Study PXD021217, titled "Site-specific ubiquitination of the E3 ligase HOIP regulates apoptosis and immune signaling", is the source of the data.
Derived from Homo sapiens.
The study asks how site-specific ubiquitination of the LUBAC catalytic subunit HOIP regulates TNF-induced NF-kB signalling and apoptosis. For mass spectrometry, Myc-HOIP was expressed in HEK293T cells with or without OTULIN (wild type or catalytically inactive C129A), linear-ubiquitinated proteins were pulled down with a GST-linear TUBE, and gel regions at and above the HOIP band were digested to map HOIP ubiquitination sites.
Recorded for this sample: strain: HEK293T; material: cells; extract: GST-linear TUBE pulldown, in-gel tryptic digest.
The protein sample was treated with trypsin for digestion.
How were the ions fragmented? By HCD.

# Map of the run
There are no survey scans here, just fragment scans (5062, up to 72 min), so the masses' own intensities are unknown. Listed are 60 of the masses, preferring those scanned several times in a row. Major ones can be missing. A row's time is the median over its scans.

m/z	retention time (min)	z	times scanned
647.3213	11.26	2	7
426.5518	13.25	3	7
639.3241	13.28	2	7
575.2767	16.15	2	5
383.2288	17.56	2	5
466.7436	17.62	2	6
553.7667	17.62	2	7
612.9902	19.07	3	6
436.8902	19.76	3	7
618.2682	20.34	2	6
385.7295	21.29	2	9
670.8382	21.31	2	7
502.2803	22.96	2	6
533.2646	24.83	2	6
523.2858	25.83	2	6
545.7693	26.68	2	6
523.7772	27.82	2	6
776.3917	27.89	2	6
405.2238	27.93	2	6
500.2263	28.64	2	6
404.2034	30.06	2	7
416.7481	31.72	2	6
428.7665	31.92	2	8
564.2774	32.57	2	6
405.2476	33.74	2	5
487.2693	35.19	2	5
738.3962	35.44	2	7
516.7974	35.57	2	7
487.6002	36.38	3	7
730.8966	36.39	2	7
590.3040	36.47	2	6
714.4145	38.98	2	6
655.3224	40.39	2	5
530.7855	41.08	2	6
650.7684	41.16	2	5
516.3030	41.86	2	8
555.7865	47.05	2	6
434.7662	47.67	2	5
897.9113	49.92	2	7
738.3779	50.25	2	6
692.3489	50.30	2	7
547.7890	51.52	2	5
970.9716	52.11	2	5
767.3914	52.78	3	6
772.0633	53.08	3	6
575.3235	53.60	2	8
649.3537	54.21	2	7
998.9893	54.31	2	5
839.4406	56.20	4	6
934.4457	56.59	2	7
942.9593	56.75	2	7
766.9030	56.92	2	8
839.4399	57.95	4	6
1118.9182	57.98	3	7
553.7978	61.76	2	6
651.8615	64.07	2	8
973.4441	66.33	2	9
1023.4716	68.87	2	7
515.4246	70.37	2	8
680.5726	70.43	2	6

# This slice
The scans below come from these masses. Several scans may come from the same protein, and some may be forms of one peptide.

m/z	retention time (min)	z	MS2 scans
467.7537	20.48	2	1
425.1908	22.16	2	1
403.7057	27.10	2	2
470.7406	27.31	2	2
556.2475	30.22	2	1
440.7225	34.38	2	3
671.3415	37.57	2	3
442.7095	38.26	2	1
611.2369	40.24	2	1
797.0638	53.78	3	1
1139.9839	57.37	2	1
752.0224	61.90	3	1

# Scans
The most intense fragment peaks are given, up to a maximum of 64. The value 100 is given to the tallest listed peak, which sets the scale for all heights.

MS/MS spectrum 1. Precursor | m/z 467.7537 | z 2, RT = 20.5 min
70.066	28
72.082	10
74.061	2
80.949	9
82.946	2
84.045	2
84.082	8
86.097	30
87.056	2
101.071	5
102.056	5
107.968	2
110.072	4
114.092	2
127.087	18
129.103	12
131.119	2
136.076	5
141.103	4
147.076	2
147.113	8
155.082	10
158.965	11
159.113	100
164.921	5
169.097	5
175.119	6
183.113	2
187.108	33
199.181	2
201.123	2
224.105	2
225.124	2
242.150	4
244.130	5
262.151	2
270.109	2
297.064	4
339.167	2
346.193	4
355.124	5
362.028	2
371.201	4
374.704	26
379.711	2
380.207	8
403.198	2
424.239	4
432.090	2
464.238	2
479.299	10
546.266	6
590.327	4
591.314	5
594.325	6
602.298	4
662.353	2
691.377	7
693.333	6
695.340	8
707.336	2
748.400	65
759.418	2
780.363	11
Ion assignments: 159.113 = a2; 748.400 = y7; 187.108 = b2; 70.066 = Imm-P; 374.704 = y7^2; 127.087 = int. GP-28; 129.103 = y1-18; 72.082 = Imm-V; 479.299 = y4; 155.082 = int. GP; 147.113 = y1; 84.082 = Imm-K-17; 691.377 = y6; 594.325 = y5; 244.130 = b3; 169.097 = b2-18; 346.193 = y6^2; 424.239 = y8^2; 270.109 = int. GPD
First choice: SVGPDFGKK
Estimated probability: 99%
Source protein: DNA-dependent protein kinase catalytic subunit (PRKDC, P78527)

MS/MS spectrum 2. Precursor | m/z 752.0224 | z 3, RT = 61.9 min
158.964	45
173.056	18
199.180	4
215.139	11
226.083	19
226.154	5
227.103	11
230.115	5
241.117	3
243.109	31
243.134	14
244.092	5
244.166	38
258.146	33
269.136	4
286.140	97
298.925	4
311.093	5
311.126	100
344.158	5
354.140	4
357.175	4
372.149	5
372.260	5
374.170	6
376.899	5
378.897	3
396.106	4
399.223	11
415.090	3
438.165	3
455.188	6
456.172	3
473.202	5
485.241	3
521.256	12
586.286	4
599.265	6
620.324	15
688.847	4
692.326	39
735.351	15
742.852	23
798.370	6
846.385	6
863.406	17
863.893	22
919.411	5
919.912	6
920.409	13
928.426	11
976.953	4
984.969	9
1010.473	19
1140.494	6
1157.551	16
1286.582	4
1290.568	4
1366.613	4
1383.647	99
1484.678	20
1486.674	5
Ion assignments: 1383.647 = y11; 286.140 = b3; 692.326 = y11^2; 244.166 = y2; 258.146 = a3; 243.109 = int. NQ; 742.852 = y12^2; 863.893 = y14^2; 1484.678 = y12; 1010.473 = y8; 226.083 = int. EN-18; 173.056 = b2; 863.406 = y7; 1157.551 = y9; 735.351 = y6; 620.324 = y5; 243.134 = int. LE; 920.409 = y15-17^2 M+1; 521.256 = y4; 215.139 = int. LE-28; 928.426 = y15^2; 399.223 = b4; 227.103 = int. PE; 984.969 = y16^2; 919.912 = y15-17^2; 374.170 = int. PEF; 846.385 = y7-17; 798.370 = y13-17^2; 344.158 = int. NQT; 473.202 = int. ENQT; 372.149 = int. ENQ; 372.260 = y3; 230.115 = int. QT; 244.092 = int. EN; 226.154 = y2-18; 919.411 = y15-18^2; 354.140 = int. ENQ-18; 1286.582 = y10; 357.175 = int. LEN; 1366.613 = y11-17
First choice: DGLLENQTPEFFQDVC[+45.9877]KPK
Estimated probability: 90%
Source protein: Fatty acid synthase (FASN, P49327)

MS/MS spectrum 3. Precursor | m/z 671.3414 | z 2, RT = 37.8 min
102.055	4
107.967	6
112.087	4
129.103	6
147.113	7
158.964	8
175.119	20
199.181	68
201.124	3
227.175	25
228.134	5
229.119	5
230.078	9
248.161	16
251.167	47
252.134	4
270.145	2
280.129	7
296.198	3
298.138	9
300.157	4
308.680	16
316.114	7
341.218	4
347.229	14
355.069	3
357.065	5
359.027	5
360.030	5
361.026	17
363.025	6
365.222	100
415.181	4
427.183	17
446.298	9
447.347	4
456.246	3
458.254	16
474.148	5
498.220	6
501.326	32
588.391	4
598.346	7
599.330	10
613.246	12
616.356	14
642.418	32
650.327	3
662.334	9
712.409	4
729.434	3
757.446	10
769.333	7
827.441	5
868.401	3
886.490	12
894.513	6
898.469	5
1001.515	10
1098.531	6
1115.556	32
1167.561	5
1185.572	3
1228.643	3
Ion assignments: none
First choice: no peptide assigned
Some peaks fit a peptide that may have been co-isolated: LLNDEDPVVVTK, 2+, precursor 671.37. Ions: 147.113 = y1; 227.175 = b2; 248.161 = y2; 341.218 = b3; 347.229 = y3; 446.298 = y4; 456.246 = b4; 642.418 = y6; 757.446 = y7; 886.490 = y8; 1001.515 = y9; 1115.556 = y10; 1228.643 = y11

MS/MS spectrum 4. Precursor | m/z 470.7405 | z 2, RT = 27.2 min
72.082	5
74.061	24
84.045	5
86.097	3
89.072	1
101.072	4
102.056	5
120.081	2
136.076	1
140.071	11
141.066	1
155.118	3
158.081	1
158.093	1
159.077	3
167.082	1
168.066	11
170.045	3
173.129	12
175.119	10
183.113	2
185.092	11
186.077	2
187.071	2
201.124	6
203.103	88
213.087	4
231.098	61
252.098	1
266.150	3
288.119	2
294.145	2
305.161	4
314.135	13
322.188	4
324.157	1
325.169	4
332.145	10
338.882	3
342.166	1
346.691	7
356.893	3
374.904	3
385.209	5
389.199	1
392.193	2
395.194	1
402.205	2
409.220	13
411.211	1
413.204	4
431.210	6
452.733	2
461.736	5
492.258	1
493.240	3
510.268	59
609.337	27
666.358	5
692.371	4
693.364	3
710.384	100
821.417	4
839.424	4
Ion assignments: 710.384 = y6; 203.103 = a2; 231.098 = b2; 510.268 = y4; 609.337 = y5; 74.061 = a1; 409.220 = y3; 314.135 = b3-18; 173.129 = int. TV-28; 175.119 = y1; 332.145 = b3; 346.691 = y6-18^2; 201.124 = int. TV; 431.210 = b4; 461.736 = parent-18^2; 72.082 = Imm-V; 102.056 = Imm-E; 84.045 = Imm-E-18; 839.424 = y7; 213.087 = b2-18; 305.161 = y2-17; 413.204 = b4-18; 821.417 = y7-18; 692.371 = y6-18; 322.188 = y2; 493.240 = y4-17; 693.364 = y6-17; 120.081 = Imm-F; 183.113 = int. TV-18; 392.193 = y3-17; 492.258 = y4-18; 411.211 = y7-18^2; 158.093 = y1-17
First choice: TETVTSFR
Estimated probability: 99%
Source protein: DNA-dependent protein kinase catalytic subunit (PRKDC, P78527)

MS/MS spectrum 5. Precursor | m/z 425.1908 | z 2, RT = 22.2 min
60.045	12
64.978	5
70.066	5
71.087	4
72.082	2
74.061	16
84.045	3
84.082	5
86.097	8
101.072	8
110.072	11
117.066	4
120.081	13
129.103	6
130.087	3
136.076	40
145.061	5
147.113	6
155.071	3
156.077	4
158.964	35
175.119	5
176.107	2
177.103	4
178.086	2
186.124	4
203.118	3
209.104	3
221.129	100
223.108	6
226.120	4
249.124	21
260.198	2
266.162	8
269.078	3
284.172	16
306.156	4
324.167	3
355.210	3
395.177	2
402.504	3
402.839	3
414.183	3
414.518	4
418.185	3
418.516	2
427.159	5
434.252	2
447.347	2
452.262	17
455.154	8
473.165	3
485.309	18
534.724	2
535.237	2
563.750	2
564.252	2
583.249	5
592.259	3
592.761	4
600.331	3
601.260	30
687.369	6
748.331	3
Ion assignments: 221.129 = a2; 601.260 = y5; 249.124 = b2; 452.262 = y4; 284.172 = y2; 74.061 = a1; 120.081 = Imm-F; 110.072 = Imm-H; 266.162 = y2-18; 455.154 = int. C[+45.9877]PAH; 147.113 = y1; 129.103 = y1-18; 84.082 = Imm-K-17; 70.066 = Imm-P; 306.156 = int. PAH; 355.210 = y3; 748.331 = y6; 209.104 = int. AH; 130.087 = y1-17; 434.252 = y4-18
First choice: TFC[+45.9877]PAHK
Estimated probability: 90%
Source protein: Fatty acid synthase (FASN, P49327)

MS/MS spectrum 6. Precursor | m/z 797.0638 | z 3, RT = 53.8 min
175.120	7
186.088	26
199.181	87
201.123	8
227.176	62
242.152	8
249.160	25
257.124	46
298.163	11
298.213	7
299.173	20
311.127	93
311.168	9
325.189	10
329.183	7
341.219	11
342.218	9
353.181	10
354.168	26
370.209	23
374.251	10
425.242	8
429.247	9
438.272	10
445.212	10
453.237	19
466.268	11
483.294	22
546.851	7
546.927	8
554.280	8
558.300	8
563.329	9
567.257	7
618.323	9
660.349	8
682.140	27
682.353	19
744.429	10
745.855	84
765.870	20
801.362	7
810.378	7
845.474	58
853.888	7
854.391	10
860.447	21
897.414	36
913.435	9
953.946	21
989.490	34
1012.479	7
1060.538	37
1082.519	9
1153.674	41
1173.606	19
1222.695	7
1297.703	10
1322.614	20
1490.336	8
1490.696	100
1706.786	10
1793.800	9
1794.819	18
Ion assignments: 1490.696 = y13; 199.181 = a2; 745.855 = y13^2; 227.176 = b2; 257.124 = int. ANA; 1060.538 = y9; 897.414 = y16^2; 989.490 = y8; 186.088 = int. AN; 370.209 = int. IANA; 483.294 = b5; 860.447 = y7; 953.946 = y17^2; 299.173 = int. IAN; 1322.614 = y11; 1173.606 = y10; 1794.819 = y16 M+1; 466.268 = b5-17; 1706.786 = y15; 374.251 = y3; 854.391 = y15^2 M+1; 1793.800 = y16; 618.323 = y5; 201.123 = int. LS; 298.213 = b3; 810.378 = y14^2; 853.888 = y15^2; 801.362 = y14-18^2; 175.120 = y1
First choice: IIANALSSEPAC[+45.9877]LAEIEEDKAR
Estimated probability: 90%
Source protein: DNA-dependent protein kinase catalytic subunit (PRKDC, P78527)

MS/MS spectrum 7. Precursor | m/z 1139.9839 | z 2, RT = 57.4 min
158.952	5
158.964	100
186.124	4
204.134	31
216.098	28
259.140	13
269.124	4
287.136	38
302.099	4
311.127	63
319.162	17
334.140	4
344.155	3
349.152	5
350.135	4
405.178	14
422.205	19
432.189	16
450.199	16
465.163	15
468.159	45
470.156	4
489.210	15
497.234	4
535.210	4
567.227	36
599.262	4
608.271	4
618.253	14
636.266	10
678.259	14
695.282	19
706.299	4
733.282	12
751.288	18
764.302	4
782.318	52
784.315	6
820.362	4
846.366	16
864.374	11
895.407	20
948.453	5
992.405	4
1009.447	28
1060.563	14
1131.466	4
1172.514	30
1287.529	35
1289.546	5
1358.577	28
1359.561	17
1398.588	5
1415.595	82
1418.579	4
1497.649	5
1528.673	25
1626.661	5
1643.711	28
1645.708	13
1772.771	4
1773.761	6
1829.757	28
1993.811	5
Ion assignments: 1415.595 = y13; 782.318 = y7; 468.159 = y4; 287.136 = b4; 567.227 = y5; 1287.529 = y11; 204.134 = y2; 1172.514 = y10; 1358.577 = y12; 1009.447 = y9; 1829.757 = y17; 216.098 = b3; 1643.711 = y15; 1528.673 = y14; 895.407 = y8; 695.282 = y6; 422.205 = a5; 751.288 = b8; 319.162 = y3; 432.189 = b5-18; 450.199 = b5; 846.366 = b9-18; 489.210 = b6-18; 465.163 = int. YGED; 618.253 = b7-18; 678.259 = y6-17; 259.140 = a4; 733.282 = b8-18; 864.374 = b9; 636.266 = b7; 1626.661 = y15-17; 349.152 = int. GGAY; 1497.649 = b15; 186.124 = y2-18; 302.099 = int. GED; 764.302 = y7-18; 350.135 = int. YGE; 1131.466 = parent-17^2; 269.124 = b4-18; 608.271 = a7
First choice: TGGAYGEDLGADYNLSQVC[+45.9877]DGK
Estimated probability: 90%
Source protein: Fatty acid synthase (FASN, P49327)

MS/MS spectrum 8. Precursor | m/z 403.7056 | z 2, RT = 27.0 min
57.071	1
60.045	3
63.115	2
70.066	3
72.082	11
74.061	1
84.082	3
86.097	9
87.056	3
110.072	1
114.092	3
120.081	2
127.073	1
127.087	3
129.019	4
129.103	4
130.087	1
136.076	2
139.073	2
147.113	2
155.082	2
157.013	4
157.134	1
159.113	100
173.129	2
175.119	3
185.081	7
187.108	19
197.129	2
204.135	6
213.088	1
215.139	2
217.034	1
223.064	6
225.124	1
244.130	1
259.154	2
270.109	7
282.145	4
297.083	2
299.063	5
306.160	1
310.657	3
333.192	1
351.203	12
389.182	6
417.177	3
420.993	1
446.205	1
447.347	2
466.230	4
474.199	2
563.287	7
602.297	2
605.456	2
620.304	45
Relative to scan 1, the neutral mass is about 128.10 Da lighter. The peaks in common include scan 1's b2, b3 and y1. Shifted by that mass, divided by the ion's charge: scan 1's y4 to 351.203 (y3 here), y5 to 466.230 (y4 here), y6 to 563.287 (y5 here), y6^2 to 282.145 (y5^2 here), y7 to 620.304 (y6 here).
Ion assignments: 159.113 = a2; 620.304 = y6; 187.108 = b2; 351.203 = y3; 72.082 = Imm-V; 563.287 = y5; 270.109 = int. GPD; 204.135 = y2; 129.103 = y1-18; 282.145 = y5^2; 466.230 = y4; 127.087 = int. GP-28; 60.045 = a1; 70.066 = Imm-P; 84.082 = Imm-K-17; 310.657 = y6^2; 417.177 = int. GPDF; 147.113 = y1; 155.082 = int. GP; 602.297 = y6-18; 120.081 = Imm-F; 244.130 = b3; 130.087 = y1-17; 333.192 = y3-18; 213.088 = int. PD
First choice: SVGPDFGK
Estimated probability: 99%
Source protein: DNA-dependent protein kinase catalytic subunit (PRKDC, P78527)

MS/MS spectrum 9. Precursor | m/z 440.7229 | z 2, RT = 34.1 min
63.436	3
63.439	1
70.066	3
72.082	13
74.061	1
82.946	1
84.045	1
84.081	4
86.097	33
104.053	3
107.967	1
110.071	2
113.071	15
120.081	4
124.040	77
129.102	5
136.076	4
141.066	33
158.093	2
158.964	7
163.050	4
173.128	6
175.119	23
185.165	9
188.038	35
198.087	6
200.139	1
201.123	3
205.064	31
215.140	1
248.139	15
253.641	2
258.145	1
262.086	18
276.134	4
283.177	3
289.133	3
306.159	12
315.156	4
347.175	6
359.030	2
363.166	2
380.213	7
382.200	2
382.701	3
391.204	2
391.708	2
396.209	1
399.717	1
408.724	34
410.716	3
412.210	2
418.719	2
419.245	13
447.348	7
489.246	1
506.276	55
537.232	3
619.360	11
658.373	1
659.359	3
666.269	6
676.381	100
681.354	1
Ion assignments: 676.381 = y6; 506.276 = y4; 408.724 = parent-64^2; 141.066 = b2-64; 86.097 = Imm-L/I; 205.064 = b2; 175.119 = y1; 262.086 = b3; 419.245 = y3; 306.159 = y2; 619.360 = y5; 380.213 = y7-64^2; 173.128 = int. LS-28; 198.087 = b3-64; 289.133 = y2-17; 201.123 = int. LS; 104.053 = Imm-M; 659.359 = y6-17; 158.093 = y1-17; 412.210 = y7^2; 253.641 = y4^2; 258.145 = int. GLS; 658.373 = y6-18; 489.246 = y4-17
First choice: GM[Oxidation]GLSLMR
Estimated probability: 99%
Source protein: Fatty acid synthase (FASN, P49327)

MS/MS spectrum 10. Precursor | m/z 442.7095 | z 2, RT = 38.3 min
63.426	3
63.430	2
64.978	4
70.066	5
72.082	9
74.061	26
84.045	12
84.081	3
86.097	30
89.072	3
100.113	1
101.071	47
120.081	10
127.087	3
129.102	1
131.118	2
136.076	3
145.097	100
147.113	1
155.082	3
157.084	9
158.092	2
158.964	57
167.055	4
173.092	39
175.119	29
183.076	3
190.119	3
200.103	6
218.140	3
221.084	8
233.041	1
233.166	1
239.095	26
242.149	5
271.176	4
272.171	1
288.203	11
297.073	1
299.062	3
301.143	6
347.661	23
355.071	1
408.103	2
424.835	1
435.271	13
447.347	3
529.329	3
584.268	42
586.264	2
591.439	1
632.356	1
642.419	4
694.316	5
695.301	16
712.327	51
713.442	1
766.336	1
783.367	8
Ion assignments: 145.097 = a2; 712.327 = y5; 101.071 = Imm-Q; 584.268 = y4; 173.092 = b2; 86.097 = Imm-L/I; 175.119 = y1; 74.061 = a1; 695.301 = y5-17; 435.271 = y3; 84.045 = Imm-Q-17; 288.203 = y2; 120.081 = Imm-F; 783.367 = y6; 200.103 = int. AQ; 271.176 = y2-17; 155.082 = b2-18; 158.092 = y1-17; 297.073 = int. C[+45.9877]F; 766.336 = y6-17
First choice: TAQC[+45.9877]FLR
Estimated probability: 90%
Source protein: Pre-mRNA-processing-splicing factor 8 (PRPF8, Q6P2Q9)

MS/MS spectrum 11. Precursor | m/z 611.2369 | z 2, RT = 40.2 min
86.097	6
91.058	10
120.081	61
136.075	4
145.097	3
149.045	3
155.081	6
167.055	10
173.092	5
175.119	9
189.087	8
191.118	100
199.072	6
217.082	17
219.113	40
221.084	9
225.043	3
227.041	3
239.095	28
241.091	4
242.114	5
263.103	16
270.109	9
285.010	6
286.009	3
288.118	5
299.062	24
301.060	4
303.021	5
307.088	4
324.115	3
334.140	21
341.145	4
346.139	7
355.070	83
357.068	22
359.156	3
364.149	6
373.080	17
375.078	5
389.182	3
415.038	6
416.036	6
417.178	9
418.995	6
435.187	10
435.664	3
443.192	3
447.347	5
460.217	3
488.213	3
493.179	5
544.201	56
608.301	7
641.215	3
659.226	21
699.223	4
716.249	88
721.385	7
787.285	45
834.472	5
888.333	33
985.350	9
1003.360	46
Ion assignments: 191.118 = a2; 716.249 = y6; 120.081 = Imm-F; 544.201 = y4; 1003.360 = y9; 787.285 = y7; 219.113 = b2; 888.333 = y8; 334.140 = b3; 659.226 = y5; 217.082 = int. DT; 263.103 = int. FD; 435.187 = b4; 985.350 = y9-18; 270.109 = int. DTA-18; 417.178 = b4-18; 175.119 = y1; 189.087 = int. DT-28; 346.139 = int. FDT-18; 199.072 = int. DT-18; 155.081 = int. TA-18; 364.149 = int. FDT; 288.118 = int. DTA; 173.092 = int. TA; 493.179 = y9-18^2; 307.088 = y2-17; 136.075 = Imm-Y; 699.223 = y6-17; 145.097 = int. TA-28; 324.115 = y2; 435.664 = y8-18^2; 488.213 = b5-18
First choice: AFDTAGN[+0.9840]GYC[+45.9877]R
Estimated probability: 90%
Source protein: Fatty acid synthase (FASN, P49327)

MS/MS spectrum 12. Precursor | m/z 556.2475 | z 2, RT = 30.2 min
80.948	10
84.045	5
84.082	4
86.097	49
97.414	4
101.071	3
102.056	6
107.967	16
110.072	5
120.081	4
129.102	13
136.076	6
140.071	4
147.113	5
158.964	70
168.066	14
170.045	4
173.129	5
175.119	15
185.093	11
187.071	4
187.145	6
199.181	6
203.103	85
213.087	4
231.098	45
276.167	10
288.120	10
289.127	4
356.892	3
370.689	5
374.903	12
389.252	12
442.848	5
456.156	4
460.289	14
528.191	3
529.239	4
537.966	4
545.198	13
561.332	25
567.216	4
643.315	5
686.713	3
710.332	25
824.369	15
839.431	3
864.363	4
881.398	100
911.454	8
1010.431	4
Ion assignments: 881.398 = y8; 203.103 = a2; 86.097 = Imm-L/I; 231.098 = b2; 710.332 = y6; 561.332 = y5; 824.369 = y7; 175.119 = y1; 460.289 = y4; 389.252 = y3; 288.120 = b3; 276.167 = y2; 102.056 = Imm-E; 84.045 = Imm-E-18; 1010.431 = y9; 213.087 = b2-18; 187.071 = int. EG; 864.363 = y8-17
First choice: TEGNC[+45.9877]TALTR
Estimated probability: 90%
Source protein: Cornulin (CRNN, Q9UBG3)

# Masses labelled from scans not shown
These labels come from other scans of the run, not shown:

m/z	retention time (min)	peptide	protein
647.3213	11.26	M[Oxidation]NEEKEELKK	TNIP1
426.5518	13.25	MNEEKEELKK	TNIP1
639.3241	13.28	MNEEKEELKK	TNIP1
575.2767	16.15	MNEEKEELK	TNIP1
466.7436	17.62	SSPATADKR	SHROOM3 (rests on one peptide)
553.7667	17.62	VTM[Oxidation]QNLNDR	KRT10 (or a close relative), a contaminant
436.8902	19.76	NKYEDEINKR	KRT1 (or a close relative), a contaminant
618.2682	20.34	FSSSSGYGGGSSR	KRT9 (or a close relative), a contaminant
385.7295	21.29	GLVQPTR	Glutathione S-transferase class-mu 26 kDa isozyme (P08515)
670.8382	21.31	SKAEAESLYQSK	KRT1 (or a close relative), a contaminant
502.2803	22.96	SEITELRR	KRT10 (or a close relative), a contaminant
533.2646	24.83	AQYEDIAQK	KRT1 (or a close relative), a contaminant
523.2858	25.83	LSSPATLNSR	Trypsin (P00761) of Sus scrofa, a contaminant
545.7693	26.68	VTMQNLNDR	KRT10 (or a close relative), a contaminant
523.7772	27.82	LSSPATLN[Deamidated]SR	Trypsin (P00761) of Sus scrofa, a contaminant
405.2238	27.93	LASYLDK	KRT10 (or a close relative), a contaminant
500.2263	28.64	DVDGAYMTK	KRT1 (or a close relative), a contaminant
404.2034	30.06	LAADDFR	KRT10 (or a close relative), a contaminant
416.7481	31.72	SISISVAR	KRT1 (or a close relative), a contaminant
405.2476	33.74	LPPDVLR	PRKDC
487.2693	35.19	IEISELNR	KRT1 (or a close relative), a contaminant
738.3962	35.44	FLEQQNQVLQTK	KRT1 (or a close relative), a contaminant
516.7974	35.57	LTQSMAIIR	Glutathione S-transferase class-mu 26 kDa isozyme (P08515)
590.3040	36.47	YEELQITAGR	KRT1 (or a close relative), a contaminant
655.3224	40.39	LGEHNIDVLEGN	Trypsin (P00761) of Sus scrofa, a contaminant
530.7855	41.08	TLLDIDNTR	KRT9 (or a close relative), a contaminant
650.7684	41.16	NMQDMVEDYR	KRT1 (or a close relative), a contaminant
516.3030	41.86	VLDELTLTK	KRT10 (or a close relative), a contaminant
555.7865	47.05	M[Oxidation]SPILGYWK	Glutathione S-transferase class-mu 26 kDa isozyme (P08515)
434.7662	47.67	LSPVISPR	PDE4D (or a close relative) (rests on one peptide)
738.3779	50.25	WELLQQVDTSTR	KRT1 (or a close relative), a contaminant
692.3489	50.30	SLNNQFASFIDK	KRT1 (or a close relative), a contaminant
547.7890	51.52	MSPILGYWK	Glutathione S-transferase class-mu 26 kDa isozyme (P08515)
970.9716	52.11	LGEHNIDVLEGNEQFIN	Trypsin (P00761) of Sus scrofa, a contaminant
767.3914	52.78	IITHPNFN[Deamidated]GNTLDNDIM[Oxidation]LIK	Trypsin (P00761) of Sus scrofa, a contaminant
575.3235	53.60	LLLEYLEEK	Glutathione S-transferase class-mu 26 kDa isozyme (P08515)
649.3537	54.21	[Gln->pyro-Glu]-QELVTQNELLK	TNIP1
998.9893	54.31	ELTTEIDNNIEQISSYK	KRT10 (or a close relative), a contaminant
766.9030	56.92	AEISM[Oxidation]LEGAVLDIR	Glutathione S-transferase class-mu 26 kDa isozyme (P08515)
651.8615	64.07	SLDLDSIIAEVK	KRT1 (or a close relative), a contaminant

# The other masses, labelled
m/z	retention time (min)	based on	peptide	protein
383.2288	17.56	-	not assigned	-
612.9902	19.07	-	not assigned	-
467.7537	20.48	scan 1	SVGPDFGKK	PRKDC
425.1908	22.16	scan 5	TFC[+45.9877]PAHK	FASN
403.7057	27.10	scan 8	SVGPDFGK	PRKDC
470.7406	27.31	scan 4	TETVTSFR	PRKDC
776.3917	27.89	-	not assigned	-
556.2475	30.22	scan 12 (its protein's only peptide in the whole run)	TEGNC[+45.9877]TALTR	CRNN (rests on one peptide)
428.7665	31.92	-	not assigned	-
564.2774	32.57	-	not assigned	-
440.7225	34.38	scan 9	GM[Oxidation]GLSLMR	FASN
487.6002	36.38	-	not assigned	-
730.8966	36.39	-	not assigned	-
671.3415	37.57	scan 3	not assigned	-
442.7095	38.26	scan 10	TAQC[+45.9877]FLR	PRPF8
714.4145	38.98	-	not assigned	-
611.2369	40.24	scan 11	AFDTAGN[+0.9840]GYC[+45.9877]R	FASN
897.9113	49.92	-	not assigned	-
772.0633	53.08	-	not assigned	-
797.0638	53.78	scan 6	IIANALSSEPAC[+45.9877]LAEIEEDKAR	PRKDC
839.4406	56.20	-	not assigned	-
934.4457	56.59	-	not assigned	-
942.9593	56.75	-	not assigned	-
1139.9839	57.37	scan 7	TGGAYGEDLGADYNLSQVC[+45.9877]DGK	FASN
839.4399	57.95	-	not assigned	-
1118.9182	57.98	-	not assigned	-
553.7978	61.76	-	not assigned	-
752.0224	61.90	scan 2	DGLLENQTPEFFQDVC[+45.9877]KPK	FASN
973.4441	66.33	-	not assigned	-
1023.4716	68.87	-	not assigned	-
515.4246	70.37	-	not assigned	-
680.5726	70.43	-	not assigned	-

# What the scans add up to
- Scans 1, 4, 6 and 8: 4 peptides of DNA-dependent protein kinase catalytic subunit (PRKDC, P78527). These scans cover residues 2695-2703, 3336-3357 and 3865-3872 of its 4128 residues.
- Scans 2, 5, 7, 9 and 11: 5 peptides of Fatty acid synthase (FASN, P49327). These scans cover residues 214-224, 505-512, 1879-1885, 1977-1995 and 2450-2471 of its 2511 residues.